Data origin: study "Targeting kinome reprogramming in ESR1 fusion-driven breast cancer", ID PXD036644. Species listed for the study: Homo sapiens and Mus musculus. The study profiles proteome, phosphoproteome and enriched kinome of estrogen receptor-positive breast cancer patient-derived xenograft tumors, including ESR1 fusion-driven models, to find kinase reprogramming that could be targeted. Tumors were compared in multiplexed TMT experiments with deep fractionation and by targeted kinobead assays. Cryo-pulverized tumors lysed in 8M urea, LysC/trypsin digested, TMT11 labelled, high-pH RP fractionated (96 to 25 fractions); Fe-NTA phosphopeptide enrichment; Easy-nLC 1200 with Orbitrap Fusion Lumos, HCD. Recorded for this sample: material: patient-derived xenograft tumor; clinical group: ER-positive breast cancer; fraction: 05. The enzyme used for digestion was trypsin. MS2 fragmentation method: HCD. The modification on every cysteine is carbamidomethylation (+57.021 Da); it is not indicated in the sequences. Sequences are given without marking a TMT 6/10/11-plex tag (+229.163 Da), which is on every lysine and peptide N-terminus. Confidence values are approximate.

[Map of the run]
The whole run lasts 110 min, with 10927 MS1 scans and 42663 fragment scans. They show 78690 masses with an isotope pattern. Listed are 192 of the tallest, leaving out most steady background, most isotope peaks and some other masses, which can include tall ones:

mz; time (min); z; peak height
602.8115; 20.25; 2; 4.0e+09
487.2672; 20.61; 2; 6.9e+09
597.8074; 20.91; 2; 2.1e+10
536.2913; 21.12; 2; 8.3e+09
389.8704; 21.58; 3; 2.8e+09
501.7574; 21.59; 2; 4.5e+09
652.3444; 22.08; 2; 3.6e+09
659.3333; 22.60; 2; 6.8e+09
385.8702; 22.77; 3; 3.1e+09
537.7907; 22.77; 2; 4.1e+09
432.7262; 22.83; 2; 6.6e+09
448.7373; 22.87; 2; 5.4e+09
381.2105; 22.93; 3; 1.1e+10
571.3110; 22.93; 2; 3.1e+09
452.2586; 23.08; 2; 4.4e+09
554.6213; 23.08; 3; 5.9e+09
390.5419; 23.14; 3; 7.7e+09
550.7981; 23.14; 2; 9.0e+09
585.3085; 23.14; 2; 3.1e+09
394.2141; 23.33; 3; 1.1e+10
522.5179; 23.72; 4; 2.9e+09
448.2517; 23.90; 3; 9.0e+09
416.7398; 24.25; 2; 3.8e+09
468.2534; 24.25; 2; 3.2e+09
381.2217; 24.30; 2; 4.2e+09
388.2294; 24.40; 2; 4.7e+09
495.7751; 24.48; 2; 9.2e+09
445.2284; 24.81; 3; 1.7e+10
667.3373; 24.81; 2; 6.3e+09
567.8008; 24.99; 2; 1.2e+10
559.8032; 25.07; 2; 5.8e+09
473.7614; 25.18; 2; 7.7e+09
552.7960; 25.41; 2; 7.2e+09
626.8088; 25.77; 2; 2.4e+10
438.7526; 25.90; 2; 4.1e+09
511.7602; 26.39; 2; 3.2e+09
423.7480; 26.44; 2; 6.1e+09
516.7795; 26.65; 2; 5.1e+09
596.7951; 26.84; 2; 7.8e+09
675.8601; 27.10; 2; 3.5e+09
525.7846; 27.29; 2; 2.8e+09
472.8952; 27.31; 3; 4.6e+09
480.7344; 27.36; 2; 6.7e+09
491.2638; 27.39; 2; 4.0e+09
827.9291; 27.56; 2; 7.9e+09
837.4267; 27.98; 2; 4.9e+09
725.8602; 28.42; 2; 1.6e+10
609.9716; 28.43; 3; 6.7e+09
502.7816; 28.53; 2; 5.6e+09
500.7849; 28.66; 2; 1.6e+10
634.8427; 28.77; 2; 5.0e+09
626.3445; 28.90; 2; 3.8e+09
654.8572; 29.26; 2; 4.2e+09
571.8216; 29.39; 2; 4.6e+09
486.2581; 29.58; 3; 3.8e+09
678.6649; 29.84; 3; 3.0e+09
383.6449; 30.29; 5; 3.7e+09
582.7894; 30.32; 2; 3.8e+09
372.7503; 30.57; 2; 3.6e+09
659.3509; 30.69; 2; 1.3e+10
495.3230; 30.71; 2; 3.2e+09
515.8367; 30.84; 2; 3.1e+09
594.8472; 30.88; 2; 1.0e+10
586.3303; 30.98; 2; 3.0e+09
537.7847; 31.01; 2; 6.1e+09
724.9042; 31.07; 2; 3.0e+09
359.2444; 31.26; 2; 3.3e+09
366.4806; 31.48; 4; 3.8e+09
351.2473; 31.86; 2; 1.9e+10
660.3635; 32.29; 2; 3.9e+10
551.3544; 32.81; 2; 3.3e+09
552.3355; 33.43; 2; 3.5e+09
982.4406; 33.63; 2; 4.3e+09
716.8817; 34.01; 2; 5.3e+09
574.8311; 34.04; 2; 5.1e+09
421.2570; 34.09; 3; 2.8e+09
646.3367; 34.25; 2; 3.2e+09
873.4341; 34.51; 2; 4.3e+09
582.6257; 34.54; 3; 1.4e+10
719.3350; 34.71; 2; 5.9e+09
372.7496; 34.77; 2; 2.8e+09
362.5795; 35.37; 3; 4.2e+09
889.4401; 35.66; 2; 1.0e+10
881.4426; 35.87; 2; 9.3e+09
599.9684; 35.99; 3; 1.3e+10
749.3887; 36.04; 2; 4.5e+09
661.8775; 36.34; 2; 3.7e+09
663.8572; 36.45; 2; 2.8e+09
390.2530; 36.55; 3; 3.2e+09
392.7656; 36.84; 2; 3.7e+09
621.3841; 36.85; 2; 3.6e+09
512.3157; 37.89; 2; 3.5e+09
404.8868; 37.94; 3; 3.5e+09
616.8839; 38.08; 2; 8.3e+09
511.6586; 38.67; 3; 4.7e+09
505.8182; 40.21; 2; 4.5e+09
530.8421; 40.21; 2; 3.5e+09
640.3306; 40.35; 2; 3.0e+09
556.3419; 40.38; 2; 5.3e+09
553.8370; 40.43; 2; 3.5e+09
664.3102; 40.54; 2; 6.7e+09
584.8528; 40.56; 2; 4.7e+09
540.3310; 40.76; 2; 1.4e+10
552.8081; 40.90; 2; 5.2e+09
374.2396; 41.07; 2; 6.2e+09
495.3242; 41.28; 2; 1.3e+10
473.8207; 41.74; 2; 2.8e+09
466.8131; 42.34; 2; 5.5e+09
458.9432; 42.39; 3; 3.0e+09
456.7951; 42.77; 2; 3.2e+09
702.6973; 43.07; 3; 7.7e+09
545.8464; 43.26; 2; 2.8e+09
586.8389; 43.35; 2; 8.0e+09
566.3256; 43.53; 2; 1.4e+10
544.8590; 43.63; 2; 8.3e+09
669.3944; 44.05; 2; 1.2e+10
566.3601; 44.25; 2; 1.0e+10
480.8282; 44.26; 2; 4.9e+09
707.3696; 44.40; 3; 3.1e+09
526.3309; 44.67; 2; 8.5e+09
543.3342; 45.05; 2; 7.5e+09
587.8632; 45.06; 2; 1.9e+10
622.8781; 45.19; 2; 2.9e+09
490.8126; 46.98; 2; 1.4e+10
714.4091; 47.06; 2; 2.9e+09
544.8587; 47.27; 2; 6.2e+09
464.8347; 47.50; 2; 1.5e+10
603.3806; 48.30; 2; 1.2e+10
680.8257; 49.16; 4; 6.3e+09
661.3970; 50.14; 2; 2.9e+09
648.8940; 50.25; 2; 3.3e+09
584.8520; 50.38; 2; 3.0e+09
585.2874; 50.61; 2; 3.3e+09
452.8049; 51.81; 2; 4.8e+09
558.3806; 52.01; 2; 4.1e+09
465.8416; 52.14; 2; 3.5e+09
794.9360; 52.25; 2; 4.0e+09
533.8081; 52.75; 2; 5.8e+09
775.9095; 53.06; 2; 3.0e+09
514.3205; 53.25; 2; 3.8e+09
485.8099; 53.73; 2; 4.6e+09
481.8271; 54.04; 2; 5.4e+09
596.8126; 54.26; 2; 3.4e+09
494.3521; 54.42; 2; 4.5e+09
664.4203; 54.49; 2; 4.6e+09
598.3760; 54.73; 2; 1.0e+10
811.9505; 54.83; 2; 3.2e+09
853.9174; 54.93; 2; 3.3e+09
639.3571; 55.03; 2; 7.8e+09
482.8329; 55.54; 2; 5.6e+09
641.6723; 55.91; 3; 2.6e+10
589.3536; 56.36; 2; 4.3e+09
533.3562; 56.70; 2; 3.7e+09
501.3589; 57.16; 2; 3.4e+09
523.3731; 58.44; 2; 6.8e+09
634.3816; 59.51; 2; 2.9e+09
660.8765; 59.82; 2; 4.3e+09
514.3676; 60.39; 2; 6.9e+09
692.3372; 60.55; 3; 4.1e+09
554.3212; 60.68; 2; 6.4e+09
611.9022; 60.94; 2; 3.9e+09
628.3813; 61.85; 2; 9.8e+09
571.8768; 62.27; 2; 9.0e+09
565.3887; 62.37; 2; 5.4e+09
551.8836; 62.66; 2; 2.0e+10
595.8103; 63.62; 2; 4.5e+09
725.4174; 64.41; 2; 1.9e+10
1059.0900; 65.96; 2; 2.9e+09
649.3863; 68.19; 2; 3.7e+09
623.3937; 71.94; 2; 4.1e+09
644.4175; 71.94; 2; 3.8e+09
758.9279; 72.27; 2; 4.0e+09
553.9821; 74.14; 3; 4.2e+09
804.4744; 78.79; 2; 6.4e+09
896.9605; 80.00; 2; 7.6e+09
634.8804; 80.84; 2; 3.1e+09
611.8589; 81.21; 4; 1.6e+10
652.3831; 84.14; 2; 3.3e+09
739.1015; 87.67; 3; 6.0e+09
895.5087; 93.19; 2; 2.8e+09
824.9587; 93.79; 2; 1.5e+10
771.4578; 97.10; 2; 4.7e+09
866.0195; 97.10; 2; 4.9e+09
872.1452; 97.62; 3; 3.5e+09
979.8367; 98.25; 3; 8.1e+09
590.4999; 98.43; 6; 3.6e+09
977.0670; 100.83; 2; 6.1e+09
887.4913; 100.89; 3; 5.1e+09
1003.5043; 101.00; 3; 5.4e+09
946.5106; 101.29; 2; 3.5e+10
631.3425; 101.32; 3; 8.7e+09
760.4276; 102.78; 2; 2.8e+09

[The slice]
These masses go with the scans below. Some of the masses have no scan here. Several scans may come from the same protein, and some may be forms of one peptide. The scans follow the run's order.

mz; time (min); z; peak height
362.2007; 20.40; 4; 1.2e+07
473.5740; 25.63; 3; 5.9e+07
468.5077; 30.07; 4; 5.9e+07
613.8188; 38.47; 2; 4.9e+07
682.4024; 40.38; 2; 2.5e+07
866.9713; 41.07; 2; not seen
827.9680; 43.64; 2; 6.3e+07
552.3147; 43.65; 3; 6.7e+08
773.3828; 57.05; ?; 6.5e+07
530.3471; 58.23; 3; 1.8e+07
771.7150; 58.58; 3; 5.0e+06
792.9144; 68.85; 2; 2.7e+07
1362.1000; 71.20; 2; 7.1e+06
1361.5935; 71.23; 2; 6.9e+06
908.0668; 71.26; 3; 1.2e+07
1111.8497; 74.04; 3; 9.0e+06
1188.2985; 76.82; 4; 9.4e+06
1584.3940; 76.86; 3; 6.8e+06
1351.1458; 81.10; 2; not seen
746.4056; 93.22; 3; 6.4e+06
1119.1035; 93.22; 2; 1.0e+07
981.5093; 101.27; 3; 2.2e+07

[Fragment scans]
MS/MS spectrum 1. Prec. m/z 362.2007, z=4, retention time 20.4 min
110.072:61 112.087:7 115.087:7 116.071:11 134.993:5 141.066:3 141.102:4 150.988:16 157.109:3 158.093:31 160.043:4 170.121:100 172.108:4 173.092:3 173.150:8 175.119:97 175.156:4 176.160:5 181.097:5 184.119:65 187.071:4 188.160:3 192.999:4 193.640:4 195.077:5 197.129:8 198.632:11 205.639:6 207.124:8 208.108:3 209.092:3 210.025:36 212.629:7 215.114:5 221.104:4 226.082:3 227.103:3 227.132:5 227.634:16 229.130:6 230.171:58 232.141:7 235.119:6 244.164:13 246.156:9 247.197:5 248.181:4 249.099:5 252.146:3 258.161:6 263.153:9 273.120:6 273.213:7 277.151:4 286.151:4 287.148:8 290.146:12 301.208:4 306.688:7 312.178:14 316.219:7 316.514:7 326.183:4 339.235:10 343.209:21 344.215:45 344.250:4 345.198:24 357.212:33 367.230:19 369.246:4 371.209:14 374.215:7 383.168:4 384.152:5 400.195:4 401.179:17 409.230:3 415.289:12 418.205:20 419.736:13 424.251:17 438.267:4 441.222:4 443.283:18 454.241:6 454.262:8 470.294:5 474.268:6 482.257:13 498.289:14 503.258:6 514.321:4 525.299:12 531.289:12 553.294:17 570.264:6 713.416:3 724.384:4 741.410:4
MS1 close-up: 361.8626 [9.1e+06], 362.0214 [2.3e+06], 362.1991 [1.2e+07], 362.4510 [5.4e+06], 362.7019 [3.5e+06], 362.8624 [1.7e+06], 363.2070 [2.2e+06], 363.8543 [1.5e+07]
What each peak is:
y1: 175.119
y2: 246.156
y3: 343.209
y3^2: 172.108
b1^2: 193.640
b2^2: 258.161
b3^2: 306.688
b4: 741.410
b4^2: 371.209
b5^2: 419.736
y1-H2O: 157.109
y1-NH3: 158.093
y2-NH3: 229.130
y3-NH3: 326.183
y4-NH3: 454.241
b2-NH3: 498.289
b4-NH3: 724.384
a4: 713.416
Imm-H: 110.072
Imm-R-NH3: 112.087
whole tag: 230.171
Suggested sequence: REPEPHQPAR
Certainty: high, 99%
Other possibilities: n/a
Protein: EH domain-binding protein 1 (Ehbp1, Q69ZW3, Mus musculus)

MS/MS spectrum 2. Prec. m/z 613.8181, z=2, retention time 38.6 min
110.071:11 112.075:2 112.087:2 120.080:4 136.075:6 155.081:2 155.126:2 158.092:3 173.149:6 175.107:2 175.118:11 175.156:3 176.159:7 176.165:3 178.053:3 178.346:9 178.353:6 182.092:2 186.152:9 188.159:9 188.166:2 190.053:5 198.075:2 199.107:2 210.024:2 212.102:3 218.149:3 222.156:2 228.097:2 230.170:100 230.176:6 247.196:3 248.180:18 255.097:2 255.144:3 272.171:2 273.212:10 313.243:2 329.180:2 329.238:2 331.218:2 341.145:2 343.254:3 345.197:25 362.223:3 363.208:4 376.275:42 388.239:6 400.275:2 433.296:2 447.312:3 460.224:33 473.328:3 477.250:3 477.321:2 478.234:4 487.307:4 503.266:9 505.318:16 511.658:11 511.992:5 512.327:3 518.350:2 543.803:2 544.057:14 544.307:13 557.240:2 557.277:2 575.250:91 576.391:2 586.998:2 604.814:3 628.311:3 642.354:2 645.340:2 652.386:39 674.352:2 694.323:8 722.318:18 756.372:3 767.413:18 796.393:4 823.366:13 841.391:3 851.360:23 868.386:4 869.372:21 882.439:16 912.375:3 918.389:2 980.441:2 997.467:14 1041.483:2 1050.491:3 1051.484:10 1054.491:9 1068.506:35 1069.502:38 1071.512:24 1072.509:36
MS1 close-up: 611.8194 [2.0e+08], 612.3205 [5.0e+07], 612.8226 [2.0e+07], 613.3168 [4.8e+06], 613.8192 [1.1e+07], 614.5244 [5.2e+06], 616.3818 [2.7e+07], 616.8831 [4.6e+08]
What each peak is: -
Suggested sequence: no confident match

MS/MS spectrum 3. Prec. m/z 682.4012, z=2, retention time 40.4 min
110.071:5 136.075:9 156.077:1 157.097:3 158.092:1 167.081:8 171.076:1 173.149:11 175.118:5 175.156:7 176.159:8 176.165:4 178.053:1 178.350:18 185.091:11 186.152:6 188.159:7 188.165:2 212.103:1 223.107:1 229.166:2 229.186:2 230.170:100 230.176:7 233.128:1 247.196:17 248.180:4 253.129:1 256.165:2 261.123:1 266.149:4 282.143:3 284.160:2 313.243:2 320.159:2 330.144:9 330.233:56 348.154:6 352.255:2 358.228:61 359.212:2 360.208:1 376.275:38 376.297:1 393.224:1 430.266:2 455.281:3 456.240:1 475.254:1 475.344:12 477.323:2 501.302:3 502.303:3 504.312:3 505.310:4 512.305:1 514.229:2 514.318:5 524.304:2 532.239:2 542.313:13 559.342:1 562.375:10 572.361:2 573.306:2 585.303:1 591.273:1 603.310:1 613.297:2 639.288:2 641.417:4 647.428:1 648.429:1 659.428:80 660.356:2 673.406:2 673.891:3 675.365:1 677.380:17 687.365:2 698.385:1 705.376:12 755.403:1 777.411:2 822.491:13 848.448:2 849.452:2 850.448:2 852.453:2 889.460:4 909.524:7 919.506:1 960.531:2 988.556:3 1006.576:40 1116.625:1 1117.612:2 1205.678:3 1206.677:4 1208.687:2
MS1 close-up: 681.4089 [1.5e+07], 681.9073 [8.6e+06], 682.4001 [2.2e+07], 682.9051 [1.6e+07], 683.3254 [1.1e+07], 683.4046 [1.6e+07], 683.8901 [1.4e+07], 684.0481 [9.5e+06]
What each peak is:
y1: 376.275
y2: 475.344
y3: 562.375
y4: 659.428
y5: 822.491
y6: 909.524
y7: 1006.576
b1: 358.228
b2: 455.281
b3: 542.313
b4: 705.376
b6: 889.460
y4-H2O: 641.417
y7-H2O: 988.556
b3-H2O: 524.304
b4-H2O: 687.365
a1: 330.233
a3: 514.318
a4: 677.380
parent-NH3^2: 673.891
int(PS-CO): 157.097
int(PS-H2O): 167.081
int(PS): 185.091
int(YP-CO): 233.128
int(YP): 261.123
int(PSV-H2O): 266.149
int(PSV): 284.160
int(PSY-H2O): 330.144
int(PSY): 348.154
int(PSYPS): 532.239
Imm-Y: 136.075
whole tag: 230.170
Suggested sequence: QPSYPSVK
Certainty: high, 99%
Other possibilities: n/a
Protein: MKI67 FHA domain-interacting nucleolar phosphoprotein (NIFK, Q9BYG3)

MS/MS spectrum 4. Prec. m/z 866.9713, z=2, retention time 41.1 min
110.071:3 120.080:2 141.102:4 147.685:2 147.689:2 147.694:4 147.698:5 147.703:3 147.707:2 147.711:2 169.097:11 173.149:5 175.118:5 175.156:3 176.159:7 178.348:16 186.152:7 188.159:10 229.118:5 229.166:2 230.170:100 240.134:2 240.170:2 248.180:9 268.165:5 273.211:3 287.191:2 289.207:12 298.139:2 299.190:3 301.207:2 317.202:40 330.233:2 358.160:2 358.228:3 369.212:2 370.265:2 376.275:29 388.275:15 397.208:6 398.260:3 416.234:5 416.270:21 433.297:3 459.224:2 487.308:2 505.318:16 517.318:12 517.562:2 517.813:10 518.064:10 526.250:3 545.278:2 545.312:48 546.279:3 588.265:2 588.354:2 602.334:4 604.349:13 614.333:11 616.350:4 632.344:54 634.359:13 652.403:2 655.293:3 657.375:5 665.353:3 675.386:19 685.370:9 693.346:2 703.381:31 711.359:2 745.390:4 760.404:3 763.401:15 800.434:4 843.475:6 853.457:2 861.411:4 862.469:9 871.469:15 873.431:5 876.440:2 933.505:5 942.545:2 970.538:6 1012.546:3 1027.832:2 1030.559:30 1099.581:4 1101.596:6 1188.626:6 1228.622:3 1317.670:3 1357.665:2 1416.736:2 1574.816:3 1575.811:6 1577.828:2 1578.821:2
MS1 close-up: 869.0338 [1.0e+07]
What each peak is:
y1: 376.275
y2: 505.318
y3: 634.359
y4: 763.401
y5: 862.469
y6: 933.505
y7: 1030.559
y8: 1101.596
y9: 1188.626
y10: 1317.670
y11: 1416.736
b1: 317.202
b2: 416.270
b3: 545.312
b4: 632.344
b5: 703.381
b6: 800.434
b7: 871.469
b8: 970.538
b9: 1099.581
b10: 1228.622
b11: 1357.665
y2-H2O: 487.308
y3-H2O: 616.350
y4-H2O: 745.390
y7-H2O: 1012.546
b2-H2O: 398.260
b4-H2O: 614.333
b5-H2O: 685.370
b7-H2O: 853.457
a1: 289.207
a2: 388.275
a3: 517.318
a4: 604.349
a5: 675.386
a7: 843.475
a8: 942.545
int(AP-CO): 141.102
int(AP): 169.097
int(VE): 229.118
int(APA): 240.134
int(PAV): 268.165
int(VEE): 358.160
int(PAVE): 397.208
int(PAVEE): 526.250
int(PAVEEE): 655.293
whole tag: 230.170
Suggested sequence: SVESAPAVEEEK
Certainty: high, 99%
Other possibilities: n/a
Protein: TP53-binding protein 1 (TP53BP1, Q12888)

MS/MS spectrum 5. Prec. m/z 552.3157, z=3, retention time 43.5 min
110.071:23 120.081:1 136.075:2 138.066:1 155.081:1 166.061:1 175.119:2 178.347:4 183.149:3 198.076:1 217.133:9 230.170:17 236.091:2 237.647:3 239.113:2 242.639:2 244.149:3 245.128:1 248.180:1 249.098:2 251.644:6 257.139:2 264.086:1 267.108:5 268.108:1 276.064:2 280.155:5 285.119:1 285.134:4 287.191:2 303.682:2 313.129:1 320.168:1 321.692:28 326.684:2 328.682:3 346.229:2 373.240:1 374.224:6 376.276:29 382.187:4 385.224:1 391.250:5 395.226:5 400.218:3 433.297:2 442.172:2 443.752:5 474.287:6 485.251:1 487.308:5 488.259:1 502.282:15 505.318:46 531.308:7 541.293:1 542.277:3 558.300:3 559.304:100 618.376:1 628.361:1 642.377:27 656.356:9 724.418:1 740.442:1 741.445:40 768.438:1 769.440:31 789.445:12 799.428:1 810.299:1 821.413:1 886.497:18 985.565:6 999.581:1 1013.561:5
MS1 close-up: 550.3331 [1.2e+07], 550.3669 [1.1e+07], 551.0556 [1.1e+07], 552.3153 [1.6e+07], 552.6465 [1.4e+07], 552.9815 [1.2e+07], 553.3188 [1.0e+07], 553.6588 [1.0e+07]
What each peak is:
y1: 376.276
y2: 505.318
y3: 642.377
y3^2: 321.692
y4: 789.445
y4^2: 395.226
y5: 886.497
y5^2: 443.752
y6: 999.581
y8^3: 385.224
b1: 287.191
b2: 374.224
b3: 502.282
b4: 559.304
b5: 656.356
b6: 769.440
b8: 1013.561
y2-H2O: 487.308
b3-NH3: 485.251
b4-H2O: 541.293
b4-NH3: 542.277
a2: 346.229
a3: 474.287
a4: 531.308
a5: 628.361
a6: 741.445
a8: 985.565
int(GP): 155.081
int(PF-CO): 217.133
int(HE-CO): 239.113
int(PF): 245.128
int(HE-H2O): 249.098
int(FH-CO): 257.139
int(HE): 267.108
int(FH): 285.134
int(PFH): 382.187
Imm-H: 110.071
Imm-F: 120.081
whole tag: 230.170
Suggested sequence: GSQGPLPFHEK
Certainty: high, 99%
Other possibilities: n/a
Protein: Mitochondrial dicarboxylate carrier (SLC25A10, Q9UBX3)

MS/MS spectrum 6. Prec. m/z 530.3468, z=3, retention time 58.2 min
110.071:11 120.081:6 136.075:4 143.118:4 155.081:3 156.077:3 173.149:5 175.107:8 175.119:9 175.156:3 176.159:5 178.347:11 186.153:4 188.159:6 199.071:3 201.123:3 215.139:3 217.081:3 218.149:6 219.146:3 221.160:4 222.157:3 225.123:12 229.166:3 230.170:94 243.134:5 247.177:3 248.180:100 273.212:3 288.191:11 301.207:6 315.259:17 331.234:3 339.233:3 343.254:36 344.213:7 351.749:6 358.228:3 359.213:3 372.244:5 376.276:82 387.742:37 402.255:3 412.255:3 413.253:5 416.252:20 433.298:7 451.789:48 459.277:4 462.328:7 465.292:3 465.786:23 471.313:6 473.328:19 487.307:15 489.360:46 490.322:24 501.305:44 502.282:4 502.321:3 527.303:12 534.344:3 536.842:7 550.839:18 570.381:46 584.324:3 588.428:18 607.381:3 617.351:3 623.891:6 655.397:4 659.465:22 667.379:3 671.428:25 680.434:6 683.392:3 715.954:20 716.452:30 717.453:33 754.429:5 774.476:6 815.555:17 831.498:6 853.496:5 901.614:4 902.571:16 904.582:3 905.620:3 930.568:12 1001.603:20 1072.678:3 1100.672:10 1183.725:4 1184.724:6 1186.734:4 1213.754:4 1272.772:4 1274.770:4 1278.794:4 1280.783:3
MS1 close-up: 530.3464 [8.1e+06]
What each peak is: -
Suggested sequence: unassigned

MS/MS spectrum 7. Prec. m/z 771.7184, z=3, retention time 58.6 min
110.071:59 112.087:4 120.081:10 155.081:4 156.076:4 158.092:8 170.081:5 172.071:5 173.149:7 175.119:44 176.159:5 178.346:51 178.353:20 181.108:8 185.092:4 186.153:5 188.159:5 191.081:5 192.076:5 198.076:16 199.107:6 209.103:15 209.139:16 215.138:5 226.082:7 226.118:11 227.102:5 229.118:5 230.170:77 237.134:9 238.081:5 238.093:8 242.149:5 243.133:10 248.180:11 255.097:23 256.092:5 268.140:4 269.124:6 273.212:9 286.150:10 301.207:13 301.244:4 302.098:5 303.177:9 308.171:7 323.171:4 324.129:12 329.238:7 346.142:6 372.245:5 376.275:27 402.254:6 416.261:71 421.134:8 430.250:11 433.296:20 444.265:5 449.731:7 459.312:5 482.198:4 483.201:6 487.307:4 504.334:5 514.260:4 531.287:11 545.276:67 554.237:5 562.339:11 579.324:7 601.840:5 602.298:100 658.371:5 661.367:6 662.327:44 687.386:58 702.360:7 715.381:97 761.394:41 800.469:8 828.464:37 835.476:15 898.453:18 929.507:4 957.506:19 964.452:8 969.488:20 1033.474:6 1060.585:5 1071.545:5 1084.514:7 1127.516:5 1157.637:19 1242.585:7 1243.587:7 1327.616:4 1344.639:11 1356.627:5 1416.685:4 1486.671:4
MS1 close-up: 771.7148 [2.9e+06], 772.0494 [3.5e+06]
What each peak is:
y1: 175.119
y2: 303.177
y3: 416.261
y4: 531.287
y5: 662.327
y6: 761.394
y7: 898.453
y7^2: 449.731
y8: 969.488
y9: 1084.514
y11: 1242.585
y12: 1356.627
b1: 301.207
b2: 430.250
b3: 545.276
b4: 602.298
b5: 715.381
b6: 828.464
b7: 957.506
b8: 1071.545
b11: 1344.639
y1-NH3: 158.092
y2-NH3: 286.150
y4-NH3: 514.260
b11-NH3: 1327.616
a1: 273.212
a2: 402.254
a5: 687.386
a6: 800.469
a7: 929.507
int(NG): 172.071
int(AH-CO): 181.108
int(AH): 209.103
int(HV-CO): 209.139
int(LE-CO): 215.138
int(DL): 229.118
int(HV): 237.134
int(LQ): 242.149
int(LE): 243.133
int(EDG): 302.098
int(AHV): 308.171
int(DAH): 324.129
int(VMD): 346.142
int(HVMD): 483.201
Imm-H: 110.071
Imm-R-NH3: 112.087
whole tag: 230.170
y11+i: 1243.587
Suggested sequence: AEDGILENGTDAHVMDLQR
Certainty: high, 99%
Other possibilities: n/a
Protein: Isoform 2 of Leucine-rich repeat flightless-interacting protein 1 (Lrrfip1, Q3UZ39-2, Mus musculus) (or a close relative)

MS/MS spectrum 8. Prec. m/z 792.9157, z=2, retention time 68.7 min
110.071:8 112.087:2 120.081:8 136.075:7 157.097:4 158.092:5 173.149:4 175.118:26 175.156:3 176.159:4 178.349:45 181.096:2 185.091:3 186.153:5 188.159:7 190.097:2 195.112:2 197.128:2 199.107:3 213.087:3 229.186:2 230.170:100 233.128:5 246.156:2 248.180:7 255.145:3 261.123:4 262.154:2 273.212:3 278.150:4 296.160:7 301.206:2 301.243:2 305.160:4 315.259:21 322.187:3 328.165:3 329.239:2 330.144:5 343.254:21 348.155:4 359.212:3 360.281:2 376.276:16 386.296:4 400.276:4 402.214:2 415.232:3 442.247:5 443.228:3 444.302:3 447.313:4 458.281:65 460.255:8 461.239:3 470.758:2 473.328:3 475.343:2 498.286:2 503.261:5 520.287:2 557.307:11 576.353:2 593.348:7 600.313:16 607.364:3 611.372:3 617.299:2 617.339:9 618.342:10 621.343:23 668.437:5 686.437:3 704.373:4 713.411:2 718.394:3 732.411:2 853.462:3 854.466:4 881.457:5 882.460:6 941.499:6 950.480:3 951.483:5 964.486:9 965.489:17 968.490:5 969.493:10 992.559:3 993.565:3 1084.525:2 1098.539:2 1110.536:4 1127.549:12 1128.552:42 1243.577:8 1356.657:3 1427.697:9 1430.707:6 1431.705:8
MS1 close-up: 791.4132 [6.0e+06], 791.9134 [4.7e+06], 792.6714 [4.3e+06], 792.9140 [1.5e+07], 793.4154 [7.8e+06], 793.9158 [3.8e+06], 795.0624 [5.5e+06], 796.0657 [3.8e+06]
What each peak is:
y1: 175.118
y2: 322.187
y4: 520.287
y5: 617.339
y6: 704.373
y8: 964.486
y9: 1127.549
b1: 343.254
b2: 458.281
b3: 621.343
b4: 718.394
b5: 881.457
b6: 968.490
y1-NH3: 158.092
y2-NH3: 305.160
y4-NH3: 503.261
y5-NH3: 600.313
b6-H2O: 950.480
a1: 315.259
a3: 593.348
a5: 853.462
int(PPT-H2O): 278.150
int(PPT): 296.160
int(PYS-H2O): 330.144
int(PYS): 348.155
int(PPTF): 443.228
Imm-R-NH3: 112.087
Imm-F: 120.081
Imm-Y: 136.075
whole tag: 230.170
Suggested sequence: IDYPYSPPTFR
Certainty: high, 99%
Other possibilities: n/a
Protein: Ubiquitin-conjugating enzyme E2 R2 (UBE2R2, Q712K3)

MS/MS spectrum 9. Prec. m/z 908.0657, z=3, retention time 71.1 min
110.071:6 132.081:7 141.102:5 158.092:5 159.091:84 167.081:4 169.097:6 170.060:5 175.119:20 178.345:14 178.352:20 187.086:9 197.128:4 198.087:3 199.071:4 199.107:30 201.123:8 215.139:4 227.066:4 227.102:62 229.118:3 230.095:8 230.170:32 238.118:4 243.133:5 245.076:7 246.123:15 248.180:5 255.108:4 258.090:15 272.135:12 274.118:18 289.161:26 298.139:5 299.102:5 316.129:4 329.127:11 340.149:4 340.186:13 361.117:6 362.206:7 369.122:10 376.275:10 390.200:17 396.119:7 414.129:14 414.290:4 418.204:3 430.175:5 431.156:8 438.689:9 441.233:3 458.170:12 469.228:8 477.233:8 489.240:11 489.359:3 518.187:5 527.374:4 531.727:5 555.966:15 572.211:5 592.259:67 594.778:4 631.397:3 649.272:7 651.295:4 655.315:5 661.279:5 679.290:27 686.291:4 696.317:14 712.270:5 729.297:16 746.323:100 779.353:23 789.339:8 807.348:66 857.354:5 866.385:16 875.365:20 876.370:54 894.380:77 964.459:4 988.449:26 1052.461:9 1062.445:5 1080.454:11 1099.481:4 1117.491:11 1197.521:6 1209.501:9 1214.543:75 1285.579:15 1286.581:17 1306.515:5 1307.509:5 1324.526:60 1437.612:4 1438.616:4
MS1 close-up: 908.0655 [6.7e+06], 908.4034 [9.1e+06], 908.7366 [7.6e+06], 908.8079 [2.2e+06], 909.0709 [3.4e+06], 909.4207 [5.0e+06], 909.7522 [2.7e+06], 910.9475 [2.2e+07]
What each peak is:
y1: 175.119
y2: 289.161
y3: 418.204
y4: 489.240
y5: 649.272
y6: 746.323
y7: 875.365
y8: 988.449
y9: 1117.491
y10: 1214.543
y11: 1285.579
b1: 390.200
b2: 477.233
b3: 592.259
b4: 679.290
b5: 807.348
b6: 894.380
b7: 1080.454
b8: 1209.501
b9: 1324.526
b10: 1437.612
y1-NH3: 158.092
y2-NH3: 272.135
y6-NH3: 729.297
y7-H2O: 857.354
y9-H2O: 1099.481
y10-NH3: 1197.521
b4-H2O: 661.279
b5-H2O: 789.339
b6-H2O: 876.370
b7-H2O: 1062.445
b9-H2O: 1306.515
b9-NH3: 1307.509
a1: 362.206
a4: 651.295
a5: 779.353
a6: 866.385
a7: 1052.461
int(AP-CO): 141.102
int(AP): 169.097
int(PE-CO): 199.107
int(DI-CO): 201.123
int(EI-CO): 215.139
int(ED-H2O): 227.066
int(PE): 227.102
int(DI): 229.118
int(PC-CO): 230.095
int(EI): 243.133
int(ED): 245.076
int(SW-CO): 246.123
int(PC): 258.090
int(SW): 274.118
int(APE): 298.139
int(WE): 316.129
int(PCA): 329.127
int(PEI): 340.186
int(CAE): 361.117
int(WED): 431.156
int(EPCA): 458.170
int(PEIE): 469.228
int(SWED): 518.187
int(PCAEN): 572.211
Imm-W: 159.091
whole tag: 230.170
y11+i: 1286.581
b10+i: 1438.616
Suggested sequence: CSDSQSWEDIAPEIEPCAENR
Certainty: high, 99%
Other possibilities: n/a
Protein: TP53-binding protein 1 (TP53BP1, Q12888)

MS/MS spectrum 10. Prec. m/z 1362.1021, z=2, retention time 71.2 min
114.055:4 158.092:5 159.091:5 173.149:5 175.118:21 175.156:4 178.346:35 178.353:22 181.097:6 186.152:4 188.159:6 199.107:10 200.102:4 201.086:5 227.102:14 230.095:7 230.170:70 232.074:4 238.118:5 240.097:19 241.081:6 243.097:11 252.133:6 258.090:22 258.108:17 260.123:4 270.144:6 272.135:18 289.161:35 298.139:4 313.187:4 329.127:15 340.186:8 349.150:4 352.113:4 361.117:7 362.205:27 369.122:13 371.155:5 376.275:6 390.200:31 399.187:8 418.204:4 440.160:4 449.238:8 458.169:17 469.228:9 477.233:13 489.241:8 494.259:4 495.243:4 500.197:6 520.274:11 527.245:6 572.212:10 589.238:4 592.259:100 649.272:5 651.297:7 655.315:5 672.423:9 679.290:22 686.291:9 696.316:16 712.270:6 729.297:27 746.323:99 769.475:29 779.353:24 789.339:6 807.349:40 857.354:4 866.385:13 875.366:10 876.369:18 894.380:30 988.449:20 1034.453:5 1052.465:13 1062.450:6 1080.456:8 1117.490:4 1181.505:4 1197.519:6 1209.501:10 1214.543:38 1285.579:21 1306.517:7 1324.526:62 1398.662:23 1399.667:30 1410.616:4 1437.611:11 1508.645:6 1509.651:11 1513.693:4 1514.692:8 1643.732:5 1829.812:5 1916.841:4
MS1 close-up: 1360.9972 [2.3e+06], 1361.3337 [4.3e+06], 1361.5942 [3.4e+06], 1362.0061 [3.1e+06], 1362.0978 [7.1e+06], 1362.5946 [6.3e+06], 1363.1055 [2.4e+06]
What each peak is:
y1: 175.118
y2: 289.161
y3: 418.204
y4: 489.241
y5: 649.272
y6: 746.323
y7: 875.366
y8: 988.449
y9: 1117.490
y10: 1214.543
y11: 1285.579
y12: 1398.662
y13: 1513.693
b1: 390.200
b2: 477.233
b3: 592.259
b4: 679.290
b5: 807.349
b6: 894.380
b7: 1080.456
b8: 1209.501
b9: 1324.526
b10: 1437.611
b11: 1508.645
y1-NH3: 158.092
y2-NH3: 272.135
y6-NH3: 729.297
y7-H2O: 857.354
y10-NH3: 1197.519
b5-H2O: 789.339
b6-H2O: 876.369
b7-H2O: 1062.450
b9-H2O: 1306.517
b14-H2O: 1829.812
a1: 362.205
a2: 449.238
a4: 651.297
a5: 779.353
a6: 866.385
a7: 1052.465
a8: 1181.505
int(PE-CO): 199.107
int(AE): 201.086
int(PE): 227.102
int(PC-CO): 230.095
int(CA): 232.074
int(PC): 258.090
int(APE): 298.139
int(PCA): 329.127
int(PEI): 340.186
int(CAE): 361.117
int(EPCA): 458.169
int(PEIE): 469.228
int(PCAEN): 572.212
Imm-W: 159.091
whole tag: 230.170
y12+i: 1399.667
b11+i: 1509.651
y13+i: 1514.692
Suggested sequence: CSDSQSWEDIAPEIEPCAENR as its M+1 isotope
Certainty: high, 99%
Other possibilities: n/a
Protein: TP53-binding protein 1 (TP53BP1, Q12888)

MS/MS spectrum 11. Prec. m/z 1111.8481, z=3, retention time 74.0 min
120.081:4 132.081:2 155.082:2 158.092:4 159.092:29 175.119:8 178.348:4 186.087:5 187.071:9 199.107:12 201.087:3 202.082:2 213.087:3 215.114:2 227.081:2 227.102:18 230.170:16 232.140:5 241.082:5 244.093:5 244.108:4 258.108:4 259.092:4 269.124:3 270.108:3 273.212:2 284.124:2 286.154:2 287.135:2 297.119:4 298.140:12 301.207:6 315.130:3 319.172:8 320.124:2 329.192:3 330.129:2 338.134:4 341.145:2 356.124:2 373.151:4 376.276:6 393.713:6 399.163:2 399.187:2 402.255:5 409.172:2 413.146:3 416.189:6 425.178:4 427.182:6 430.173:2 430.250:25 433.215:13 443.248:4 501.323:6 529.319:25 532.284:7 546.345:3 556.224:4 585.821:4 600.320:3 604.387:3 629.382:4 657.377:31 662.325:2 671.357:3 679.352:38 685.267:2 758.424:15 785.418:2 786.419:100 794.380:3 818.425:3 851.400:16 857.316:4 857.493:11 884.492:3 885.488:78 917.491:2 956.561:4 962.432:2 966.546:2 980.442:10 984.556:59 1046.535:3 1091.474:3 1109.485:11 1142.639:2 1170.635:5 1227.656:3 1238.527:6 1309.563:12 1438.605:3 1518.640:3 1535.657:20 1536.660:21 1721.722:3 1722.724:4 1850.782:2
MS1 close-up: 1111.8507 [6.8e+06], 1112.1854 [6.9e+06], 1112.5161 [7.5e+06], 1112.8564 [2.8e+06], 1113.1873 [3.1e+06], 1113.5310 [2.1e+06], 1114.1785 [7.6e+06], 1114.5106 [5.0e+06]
What each peak is:
y1: 175.119
y2: 232.140
y3: 319.172
y4: 433.215
y5: 532.284
y6: 679.352
y7: 794.380
y8: 851.400
y9: 980.442
y10: 1109.485
y11: 1238.527
y12: 1309.563
y13: 1438.605
y14: 1535.657
y16: 1721.722
b1: 301.207
b2: 430.250
b3: 529.319
b4: 657.377
b5: 786.419
b6: 885.488
b7: 984.556
b8: 1170.635
b9: 1227.656
y1-NH3: 158.092
y2-NH3: 215.114
y4-NH3: 416.189
y6-NH3: 662.325
y9-H2O: 962.432
y10-H2O: 1091.474
y14-NH3: 1518.640
b7-H2O: 966.546
a1: 273.212
a2: 402.255
a3: 501.323
a4: 629.382
a5: 758.424
a6: 857.493
a7: 956.561
a8: 1142.639
int(GAG): 186.087
int(GE): 187.071
int(EP-CO): 199.107
int(EA): 201.087
int(NS): 202.082
int(EP): 227.102
int(EE-H2O): 241.082
int(GEG): 244.093
int(WG): 244.108
int(QE): 258.108
int(EE): 259.092
int(GEP): 284.124
int(VW): 286.154
int(PEA): 298.140
int(GEGA): 315.130
int(GDF): 320.124
int(EAE): 330.129
int(WGE): 373.151
int(EPEA): 427.182
int(WGEG): 430.173
int(PEAEE): 556.224
int(PEAEEE): 685.267
Imm-F: 120.081
Imm-W: 159.092
whole tag: 230.170
y14+i: 1536.660
y16+i: 1722.724
Suggested sequence: AEVQEVVWGEGAGAGEPEAEEEGDFVNSGR
Certainty: high, 99%
Other possibilities: n/a
Protein: Solute carrier family 12 member 9 (SLC12A9, Q9BXP2)

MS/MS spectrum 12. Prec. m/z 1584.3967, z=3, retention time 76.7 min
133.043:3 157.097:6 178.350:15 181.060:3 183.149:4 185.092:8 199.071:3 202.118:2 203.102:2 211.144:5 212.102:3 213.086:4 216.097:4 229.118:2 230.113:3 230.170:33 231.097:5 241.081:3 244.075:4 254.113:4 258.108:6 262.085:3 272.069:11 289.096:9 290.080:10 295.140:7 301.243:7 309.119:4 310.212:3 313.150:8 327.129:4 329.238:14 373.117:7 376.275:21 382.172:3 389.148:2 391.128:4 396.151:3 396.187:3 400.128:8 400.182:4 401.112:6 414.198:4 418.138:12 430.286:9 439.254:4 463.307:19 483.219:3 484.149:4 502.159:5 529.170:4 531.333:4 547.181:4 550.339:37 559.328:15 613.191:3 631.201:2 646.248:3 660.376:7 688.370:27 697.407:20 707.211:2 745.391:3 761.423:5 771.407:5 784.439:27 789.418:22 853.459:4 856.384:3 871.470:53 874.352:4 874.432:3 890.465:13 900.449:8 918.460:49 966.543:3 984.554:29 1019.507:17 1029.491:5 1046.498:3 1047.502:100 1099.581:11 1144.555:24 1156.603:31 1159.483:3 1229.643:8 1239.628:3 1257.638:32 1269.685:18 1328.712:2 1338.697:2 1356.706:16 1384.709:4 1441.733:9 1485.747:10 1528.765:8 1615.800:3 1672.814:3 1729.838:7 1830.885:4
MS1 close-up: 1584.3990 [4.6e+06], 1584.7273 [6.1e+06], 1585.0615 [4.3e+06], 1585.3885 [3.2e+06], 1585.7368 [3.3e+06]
What each peak is:
y1: 376.275
y2: 463.307
y3: 550.339
y4: 697.407
y5: 784.439
y6: 871.470
y7: 984.554
y8: 1099.581
y9: 1156.603
y10: 1269.685
y11: 1384.709
y12: 1441.733
y13: 1528.765
y14: 1615.800
y15: 1672.814
y16: 1729.838
y17: 1830.885
b1: 329.238
b2: 430.286
b3: 559.328
b4: 688.370
b5: 789.418
b6: 918.460
b7: 1047.502
b8: 1144.555
b9: 1257.638
b10: 1356.706
b11: 1485.747
y6-H2O: 853.459
y7-H2O: 966.543
b5-H2O: 771.407
b6-H2O: 900.449
b7-H2O: 1029.491
b9-H2O: 1239.628
b10-H2O: 1338.697
a1: 301.243
a3: 531.333
a4: 660.376
a5: 761.423
a6: 890.465
a7: 1019.507
a9: 1229.643
a10: 1328.712
int(SP-CO): 157.097
int(PI-CO): 183.149
int(SP): 185.092
int(QT-CO): 202.118
int(TE-CO): 203.102
int(PI): 211.144
int(QT-H2O): 212.102
int(TE-H2O): 213.086
int(SQ): 216.097
int(VE): 229.118
int(QT): 230.113
int(TE): 231.097
int(QE): 258.108
int(EC-CO): 262.085
int(EC-H2O): 272.069
int(CQ): 289.096
int(EC): 290.080
int(PSQ-H2O): 295.140
int(PIV): 310.212
int(PSQ): 313.150
int(CET-H2O): 373.117
int(VEC): 389.148
int(CET): 391.128
int(ECQ-H2O): 400.128
int(SPSQ): 400.182
int(PSQT): 414.198
int(ECQ): 418.138
int(EPIV): 439.254
int(ECQE): 547.181
Imm-C(cam): 133.043
whole tag: 230.170
Suggested sequence: VTEETEEPIVECQECETEVSPSQTGGSSGDLGDISSFSSK as its M+1 isotope
Certainty: fairly high, 95%
Other possibilities: n/a
Protein: TP53-binding protein 1 (TP53BP1, Q12888)

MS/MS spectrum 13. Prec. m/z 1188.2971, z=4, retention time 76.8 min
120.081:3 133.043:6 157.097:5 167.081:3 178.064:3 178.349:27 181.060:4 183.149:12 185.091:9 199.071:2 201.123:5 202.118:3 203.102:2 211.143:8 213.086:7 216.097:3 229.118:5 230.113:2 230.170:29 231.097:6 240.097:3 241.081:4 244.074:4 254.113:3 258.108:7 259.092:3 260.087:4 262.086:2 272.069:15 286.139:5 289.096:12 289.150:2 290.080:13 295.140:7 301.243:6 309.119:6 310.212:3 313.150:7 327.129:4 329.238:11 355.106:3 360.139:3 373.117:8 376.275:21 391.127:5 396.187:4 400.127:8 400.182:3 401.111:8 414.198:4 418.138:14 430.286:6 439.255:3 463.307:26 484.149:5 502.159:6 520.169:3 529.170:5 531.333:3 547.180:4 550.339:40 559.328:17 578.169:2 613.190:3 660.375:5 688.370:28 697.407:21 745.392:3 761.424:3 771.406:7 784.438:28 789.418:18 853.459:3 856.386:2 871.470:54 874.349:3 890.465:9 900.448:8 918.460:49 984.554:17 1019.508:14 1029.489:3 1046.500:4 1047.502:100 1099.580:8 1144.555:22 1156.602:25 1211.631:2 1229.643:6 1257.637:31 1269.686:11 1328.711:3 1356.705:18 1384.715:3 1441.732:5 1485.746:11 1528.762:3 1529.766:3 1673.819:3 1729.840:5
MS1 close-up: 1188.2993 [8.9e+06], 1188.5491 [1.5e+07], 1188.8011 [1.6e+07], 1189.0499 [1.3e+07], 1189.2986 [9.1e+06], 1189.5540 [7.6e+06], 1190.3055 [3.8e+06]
What each peak is:
y1: 376.275
y2: 463.307
y3: 550.339
y4: 697.407
y5: 784.438
y6: 871.470
y7: 984.554
y8: 1099.580
y9: 1156.602
y10: 1269.686
y11: 1384.715
y12: 1441.732
y13: 1528.762
y16: 1729.840
b1: 329.238
b2: 430.286
b3: 559.328
b4: 688.370
b5: 789.418
b6: 918.460
b7: 1047.502
b8: 1144.555
b9: 1257.637
b10: 1356.705
b11: 1485.746
y6-H2O: 853.459
b5-H2O: 771.406
b6-H2O: 900.448
b7-H2O: 1029.489
a1: 301.243
a3: 531.333
a4: 660.375
a5: 761.424
a6: 890.465
a7: 1019.508
a9: 1229.643
a10: 1328.711
int(SP-CO): 157.097
int(SP-H2O): 167.081
int(PI-CO): 183.149
int(SP): 185.091
int(IS): 201.123
int(QT-CO): 202.118
int(TE-CO): 203.102
int(PI): 211.143
int(TE-H2O): 213.086
int(SQ): 216.097
int(VE): 229.118
int(QT): 230.113
int(TE): 231.097
int(QE-H2O): 240.097
int(EE-H2O): 241.081
int(QE): 258.108
int(EE): 259.092
int(SGD): 260.087
int(EC-CO): 262.086
int(EC-H2O): 272.069
int(GDL): 286.139
int(CQ): 289.096
int(EC): 290.080
int(PSQ-H2O): 295.140
int(PIV): 310.212
int(PSQ): 313.150
int(TEE): 360.139
int(CET-H2O): 373.117
int(CET): 391.127
int(ECQ-H2O): 400.127
int(SPSQ): 400.182
int(PSQT): 414.198
int(ECQ): 418.138
int(EPIV): 439.255
int(ECET): 520.169
int(ECQE): 547.180
int(CQEC): 578.169
Imm-F: 120.081
Imm-C(cam): 133.043
whole tag: 230.170
y13+i: 1529.766
Suggested sequence: VTEETEEPIVECQECETEVSPSQTGGSSGDLGDISSFSSK
Certainty: high, 99%
Other possibilities: n/a
Protein: TP53-binding protein 1 (TP53BP1, Q12888)

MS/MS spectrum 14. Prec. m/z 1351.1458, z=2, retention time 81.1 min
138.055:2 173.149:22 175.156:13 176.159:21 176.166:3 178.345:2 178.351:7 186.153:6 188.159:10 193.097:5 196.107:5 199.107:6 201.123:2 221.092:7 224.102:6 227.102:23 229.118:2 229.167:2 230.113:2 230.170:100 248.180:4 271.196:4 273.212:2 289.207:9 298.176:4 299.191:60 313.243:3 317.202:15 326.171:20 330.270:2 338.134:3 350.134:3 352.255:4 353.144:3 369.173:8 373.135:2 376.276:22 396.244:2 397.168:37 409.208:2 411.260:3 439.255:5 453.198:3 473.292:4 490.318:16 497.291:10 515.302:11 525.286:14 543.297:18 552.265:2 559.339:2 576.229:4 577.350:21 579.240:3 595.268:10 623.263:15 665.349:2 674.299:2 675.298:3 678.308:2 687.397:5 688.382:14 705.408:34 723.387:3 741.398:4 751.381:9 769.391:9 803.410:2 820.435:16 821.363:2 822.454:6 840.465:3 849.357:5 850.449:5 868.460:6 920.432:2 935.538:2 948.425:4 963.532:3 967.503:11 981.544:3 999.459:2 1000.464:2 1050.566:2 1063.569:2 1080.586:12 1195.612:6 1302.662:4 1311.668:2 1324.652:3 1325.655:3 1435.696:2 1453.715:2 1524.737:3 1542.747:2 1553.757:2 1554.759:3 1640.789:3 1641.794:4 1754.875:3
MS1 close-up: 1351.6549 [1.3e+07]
What each peak is:
y1: 376.276
y2: 490.318
y3: 577.350
y4: 705.408
y5: 820.435
y6: 967.503
y7: 1080.586
y8: 1195.612
y9: 1324.652
y11: 1553.757
y12: 1640.789
b1: 397.168
b3: 623.263
b5: 849.357
b6: 948.425
y2-NH3: 473.292
y3-H2O: 559.339
y4-H2O: 687.397
y4-NH3: 688.382
y5-NH3: 803.410
y7-NH3: 1063.569
y10-NH3: 1435.696
b2-H3PO4: 396.244
b3-H3PO4: 525.286
b5-H3PO4: 751.381
b6-H3PO4: 850.449
b7-H3PO4: 963.532
b8-H3PO4: 1050.566
a1: 369.173
a3: 595.268
a5: 821.363
a6: 920.432
int(PEV): 326.171
int(QED): 373.135
int(PEVL): 439.255
int(PEPE): 453.198
int(PEPEV): 552.265
int(PEPEVL): 665.349
whole tag: 230.170
y9+i: 1325.655
y11+i: 1554.759
y12+i: 1641.794
Suggested sequence: S[Phospho]PEPEVLSTQEDLFDQSNK
Certainty: high, 99%
Other possibilities: n/a
Protein: TP53-binding protein 1 (TP53BP1, Q12888)

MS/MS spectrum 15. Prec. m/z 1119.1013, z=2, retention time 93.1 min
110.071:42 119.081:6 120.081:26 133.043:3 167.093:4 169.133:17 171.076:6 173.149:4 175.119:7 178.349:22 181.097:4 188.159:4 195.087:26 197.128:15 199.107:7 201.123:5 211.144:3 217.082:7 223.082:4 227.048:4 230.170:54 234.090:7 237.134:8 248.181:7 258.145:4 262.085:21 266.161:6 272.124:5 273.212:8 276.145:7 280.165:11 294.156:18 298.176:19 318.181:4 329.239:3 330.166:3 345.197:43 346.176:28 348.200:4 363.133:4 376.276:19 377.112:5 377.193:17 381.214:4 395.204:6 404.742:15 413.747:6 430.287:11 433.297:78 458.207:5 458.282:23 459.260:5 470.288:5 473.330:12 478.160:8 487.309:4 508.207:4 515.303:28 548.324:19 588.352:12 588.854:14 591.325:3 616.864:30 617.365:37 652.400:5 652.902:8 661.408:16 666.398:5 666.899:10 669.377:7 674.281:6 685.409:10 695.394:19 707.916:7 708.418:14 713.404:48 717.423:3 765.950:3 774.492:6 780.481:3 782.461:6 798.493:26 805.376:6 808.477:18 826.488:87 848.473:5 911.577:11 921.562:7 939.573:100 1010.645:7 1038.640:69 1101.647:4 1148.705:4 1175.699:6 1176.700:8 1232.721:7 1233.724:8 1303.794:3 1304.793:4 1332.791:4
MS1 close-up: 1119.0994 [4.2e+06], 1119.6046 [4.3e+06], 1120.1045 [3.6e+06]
What each peak is:
y4: 508.207
y7: 805.376
b1: 345.197
b2: 458.282
b3: 515.303
b5: 713.404
b6: 826.488
b7: 939.573
b8: 1038.640
b9: 1175.699
b9^2: 588.352
b10: 1232.721
b10^2: 616.864
b11^2: 666.398
y3-H2O: 330.166
b5-H2O: 695.394
b6-H2O: 808.477
b7-H2O: 921.562
b12-H2O^2: 707.916
a2: 430.287
a3: 487.309
a5: 685.409
a6: 798.493
a7: 911.577
a8: 1010.645
int(HG-CO): 167.093
int(PV-CO): 169.133
int(PT-H2O): 181.097
int(HG): 195.087
int(PV): 197.128
int(PT): 199.107
int(VT): 201.123
int(TD): 217.082
int(TC-CO): 234.090
int(VH): 237.134
int(GVT): 258.145
int(TC): 262.085
int(VTP-H2O): 280.165
int(VHG): 294.156
int(VTP): 298.176
int(TCT): 363.133
int(CTD): 377.112
int(HGVT): 395.204
int(PVTC): 458.207
int(TCTD): 478.160
int(PTLLVH): 661.408
int(PVTCTD): 674.281
Imm-H: 110.071
Imm-C(cam): 133.043
whole tag: 230.170
b9^2+i: 588.854
b10^2+i: 617.365
b9+i: 1176.700
b10+i: 1233.724
Suggested sequence: DLGPTLLVHGVTPVTCTDL
Certainty: high, 99%
Other possibilities: n/a
Protein: Solute carrier family 12 member 9 (SLC12A9, Q9BXP2)

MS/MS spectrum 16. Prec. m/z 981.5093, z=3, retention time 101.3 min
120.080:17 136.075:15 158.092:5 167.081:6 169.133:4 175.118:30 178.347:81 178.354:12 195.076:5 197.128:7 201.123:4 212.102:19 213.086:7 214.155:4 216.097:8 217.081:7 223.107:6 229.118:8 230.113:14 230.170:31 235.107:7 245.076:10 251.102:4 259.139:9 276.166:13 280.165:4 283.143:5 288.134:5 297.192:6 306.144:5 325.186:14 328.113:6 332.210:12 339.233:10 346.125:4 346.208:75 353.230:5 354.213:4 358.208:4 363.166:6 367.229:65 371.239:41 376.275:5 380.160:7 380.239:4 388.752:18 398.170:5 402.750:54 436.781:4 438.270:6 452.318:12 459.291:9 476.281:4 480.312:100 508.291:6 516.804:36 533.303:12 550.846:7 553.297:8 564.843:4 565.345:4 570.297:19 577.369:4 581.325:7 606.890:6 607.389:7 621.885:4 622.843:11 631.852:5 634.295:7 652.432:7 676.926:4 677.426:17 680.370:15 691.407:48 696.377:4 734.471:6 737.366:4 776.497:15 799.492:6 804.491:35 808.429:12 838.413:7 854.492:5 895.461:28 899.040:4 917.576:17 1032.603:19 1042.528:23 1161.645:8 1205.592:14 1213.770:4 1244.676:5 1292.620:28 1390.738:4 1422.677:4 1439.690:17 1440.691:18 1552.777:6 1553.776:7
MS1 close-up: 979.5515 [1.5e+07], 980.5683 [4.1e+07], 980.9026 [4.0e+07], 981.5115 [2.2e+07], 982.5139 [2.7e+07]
What each peak is:
y1: 175.118
y2: 276.166
y4: 476.281
y5: 533.303
y6: 680.370
y7: 808.429
y8: 895.461
y9: 1042.528
y10: 1205.592
y11: 1292.620
y12: 1439.690
y13: 1552.777
b1: 367.229
b2: 480.312
b3: 577.369
b4: 691.407
b4^2: 346.208
b5: 804.491
b5^2: 402.750
b6: 917.576
b6^2: 459.291
b7: 1032.603
b7^2: 516.804
b8: 1161.645
b8^2: 581.325
b9^2: 631.852
b10: 1390.738
y1-NH3: 158.092
y2-NH3: 259.139
y3-NH3: 358.208
y12-NH3: 1422.677
b7-NH3^2: 508.291
b9-H2O: 1244.676
b9-H2O^2: 622.843
a1: 339.233
a2: 452.318
a5: 776.497
int(TV): 201.123
int(PN): 212.102
int(SQ): 216.097
int(DE-CO): 217.081
int(SY-CO): 223.107
int(LD): 229.118
int(TQ): 230.113
int(FS): 235.107
int(DE): 245.076
int(SY): 251.102
int(FGT-H2O): 288.134
int(FGT): 306.144
int(LPN): 325.186
int(DET-H2O): 328.113
int(DET): 346.125
int(FSQ): 363.166
int(FSY-H2O): 380.160
int(FSY): 398.170
int(LPNL): 438.270
int(PNLLD): 553.297
Imm-F: 120.080
Imm-Y: 136.075
whole tag: 230.170
y12+i: 1440.691
y13+i: 1553.776
Suggested sequence: HLPNLLDETQIFSYFSQFGTVTR
Certainty: high, 99%
Other possibilities: n/a
Protein: MKI67 FHA domain-interacting nucleolar phosphoprotein (NIFK, Q9BYG3)

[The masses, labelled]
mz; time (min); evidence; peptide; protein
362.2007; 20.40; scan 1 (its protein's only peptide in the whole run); REPEPHQPAR; Ehbp1 (rests on one peptide)
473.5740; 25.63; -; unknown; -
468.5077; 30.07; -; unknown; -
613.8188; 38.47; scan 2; unknown; -
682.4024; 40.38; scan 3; QPSYPSVK; NIFK
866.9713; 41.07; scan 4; SVESAPAVEEEK; TP53BP1
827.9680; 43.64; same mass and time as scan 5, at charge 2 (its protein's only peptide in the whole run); GSQGPLPFHEK; SLC25A10 (rests on one peptide)
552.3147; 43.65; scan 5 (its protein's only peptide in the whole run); GSQGPLPFHEK; SLC25A10 (rests on one peptide)
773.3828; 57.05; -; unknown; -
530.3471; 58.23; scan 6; unknown; -
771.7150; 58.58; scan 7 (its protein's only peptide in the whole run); AEDGILENGTDAHVMDLQR; Lrrfip1 (or a close relative) (rests on one peptide)
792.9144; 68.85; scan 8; IDYPYSPPTFR; UBE2R2
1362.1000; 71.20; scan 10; CSDSQSWEDIAPEIEPCAENR as its M+1 isotope; TP53BP1
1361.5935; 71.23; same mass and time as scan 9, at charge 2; CSDSQSWEDIAPEIEPCAENR; TP53BP1
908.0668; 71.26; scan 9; CSDSQSWEDIAPEIEPCAENR; TP53BP1
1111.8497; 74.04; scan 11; AEVQEVVWGEGAGAGEPEAEEEGDFVNSGR; SLC12A9
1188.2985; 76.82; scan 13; VTEETEEPIVECQECETEVSPSQTGGSSGDLGDISSFSSK; TP53BP1
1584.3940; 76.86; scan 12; VTEETEEPIVECQECETEVSPSQTGGSSGDLGDISSFSSK as its M+1 isotope; TP53BP1
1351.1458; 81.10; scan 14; S[Phospho]PEPEVLSTQEDLFDQSNK; TP53BP1
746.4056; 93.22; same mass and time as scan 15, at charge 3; DLGPTLLVHGVTPVTCTDL; SLC12A9
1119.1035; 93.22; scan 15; DLGPTLLVHGVTPVTCTDL; SLC12A9
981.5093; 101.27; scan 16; HLPNLLDETQIFSYFSQFGTVTR; NIFK

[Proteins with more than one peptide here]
- Scans 3 and 16: 2 peptides of MKI67 FHA domain-interacting nucleolar phosphoprotein (NIFK, Q9BYG3). These scans cover residues 51-73 and 140-147 of its 293 residues.
- Scans 4, 9, 10, 12, 13 and 14: 4 peptides of TP53-binding protein 1 (TP53BP1, Q12888). These scans cover residues 124-135, 294-312, 781-801 and 1269-1308 of its 1972 residues.
- Scans 11 and 15: 2 peptides of Solute carrier family 12 member 9 (SLC12A9, Q9BXP2). These scans cover residues 796-825 and 896-914 of its 914 residues.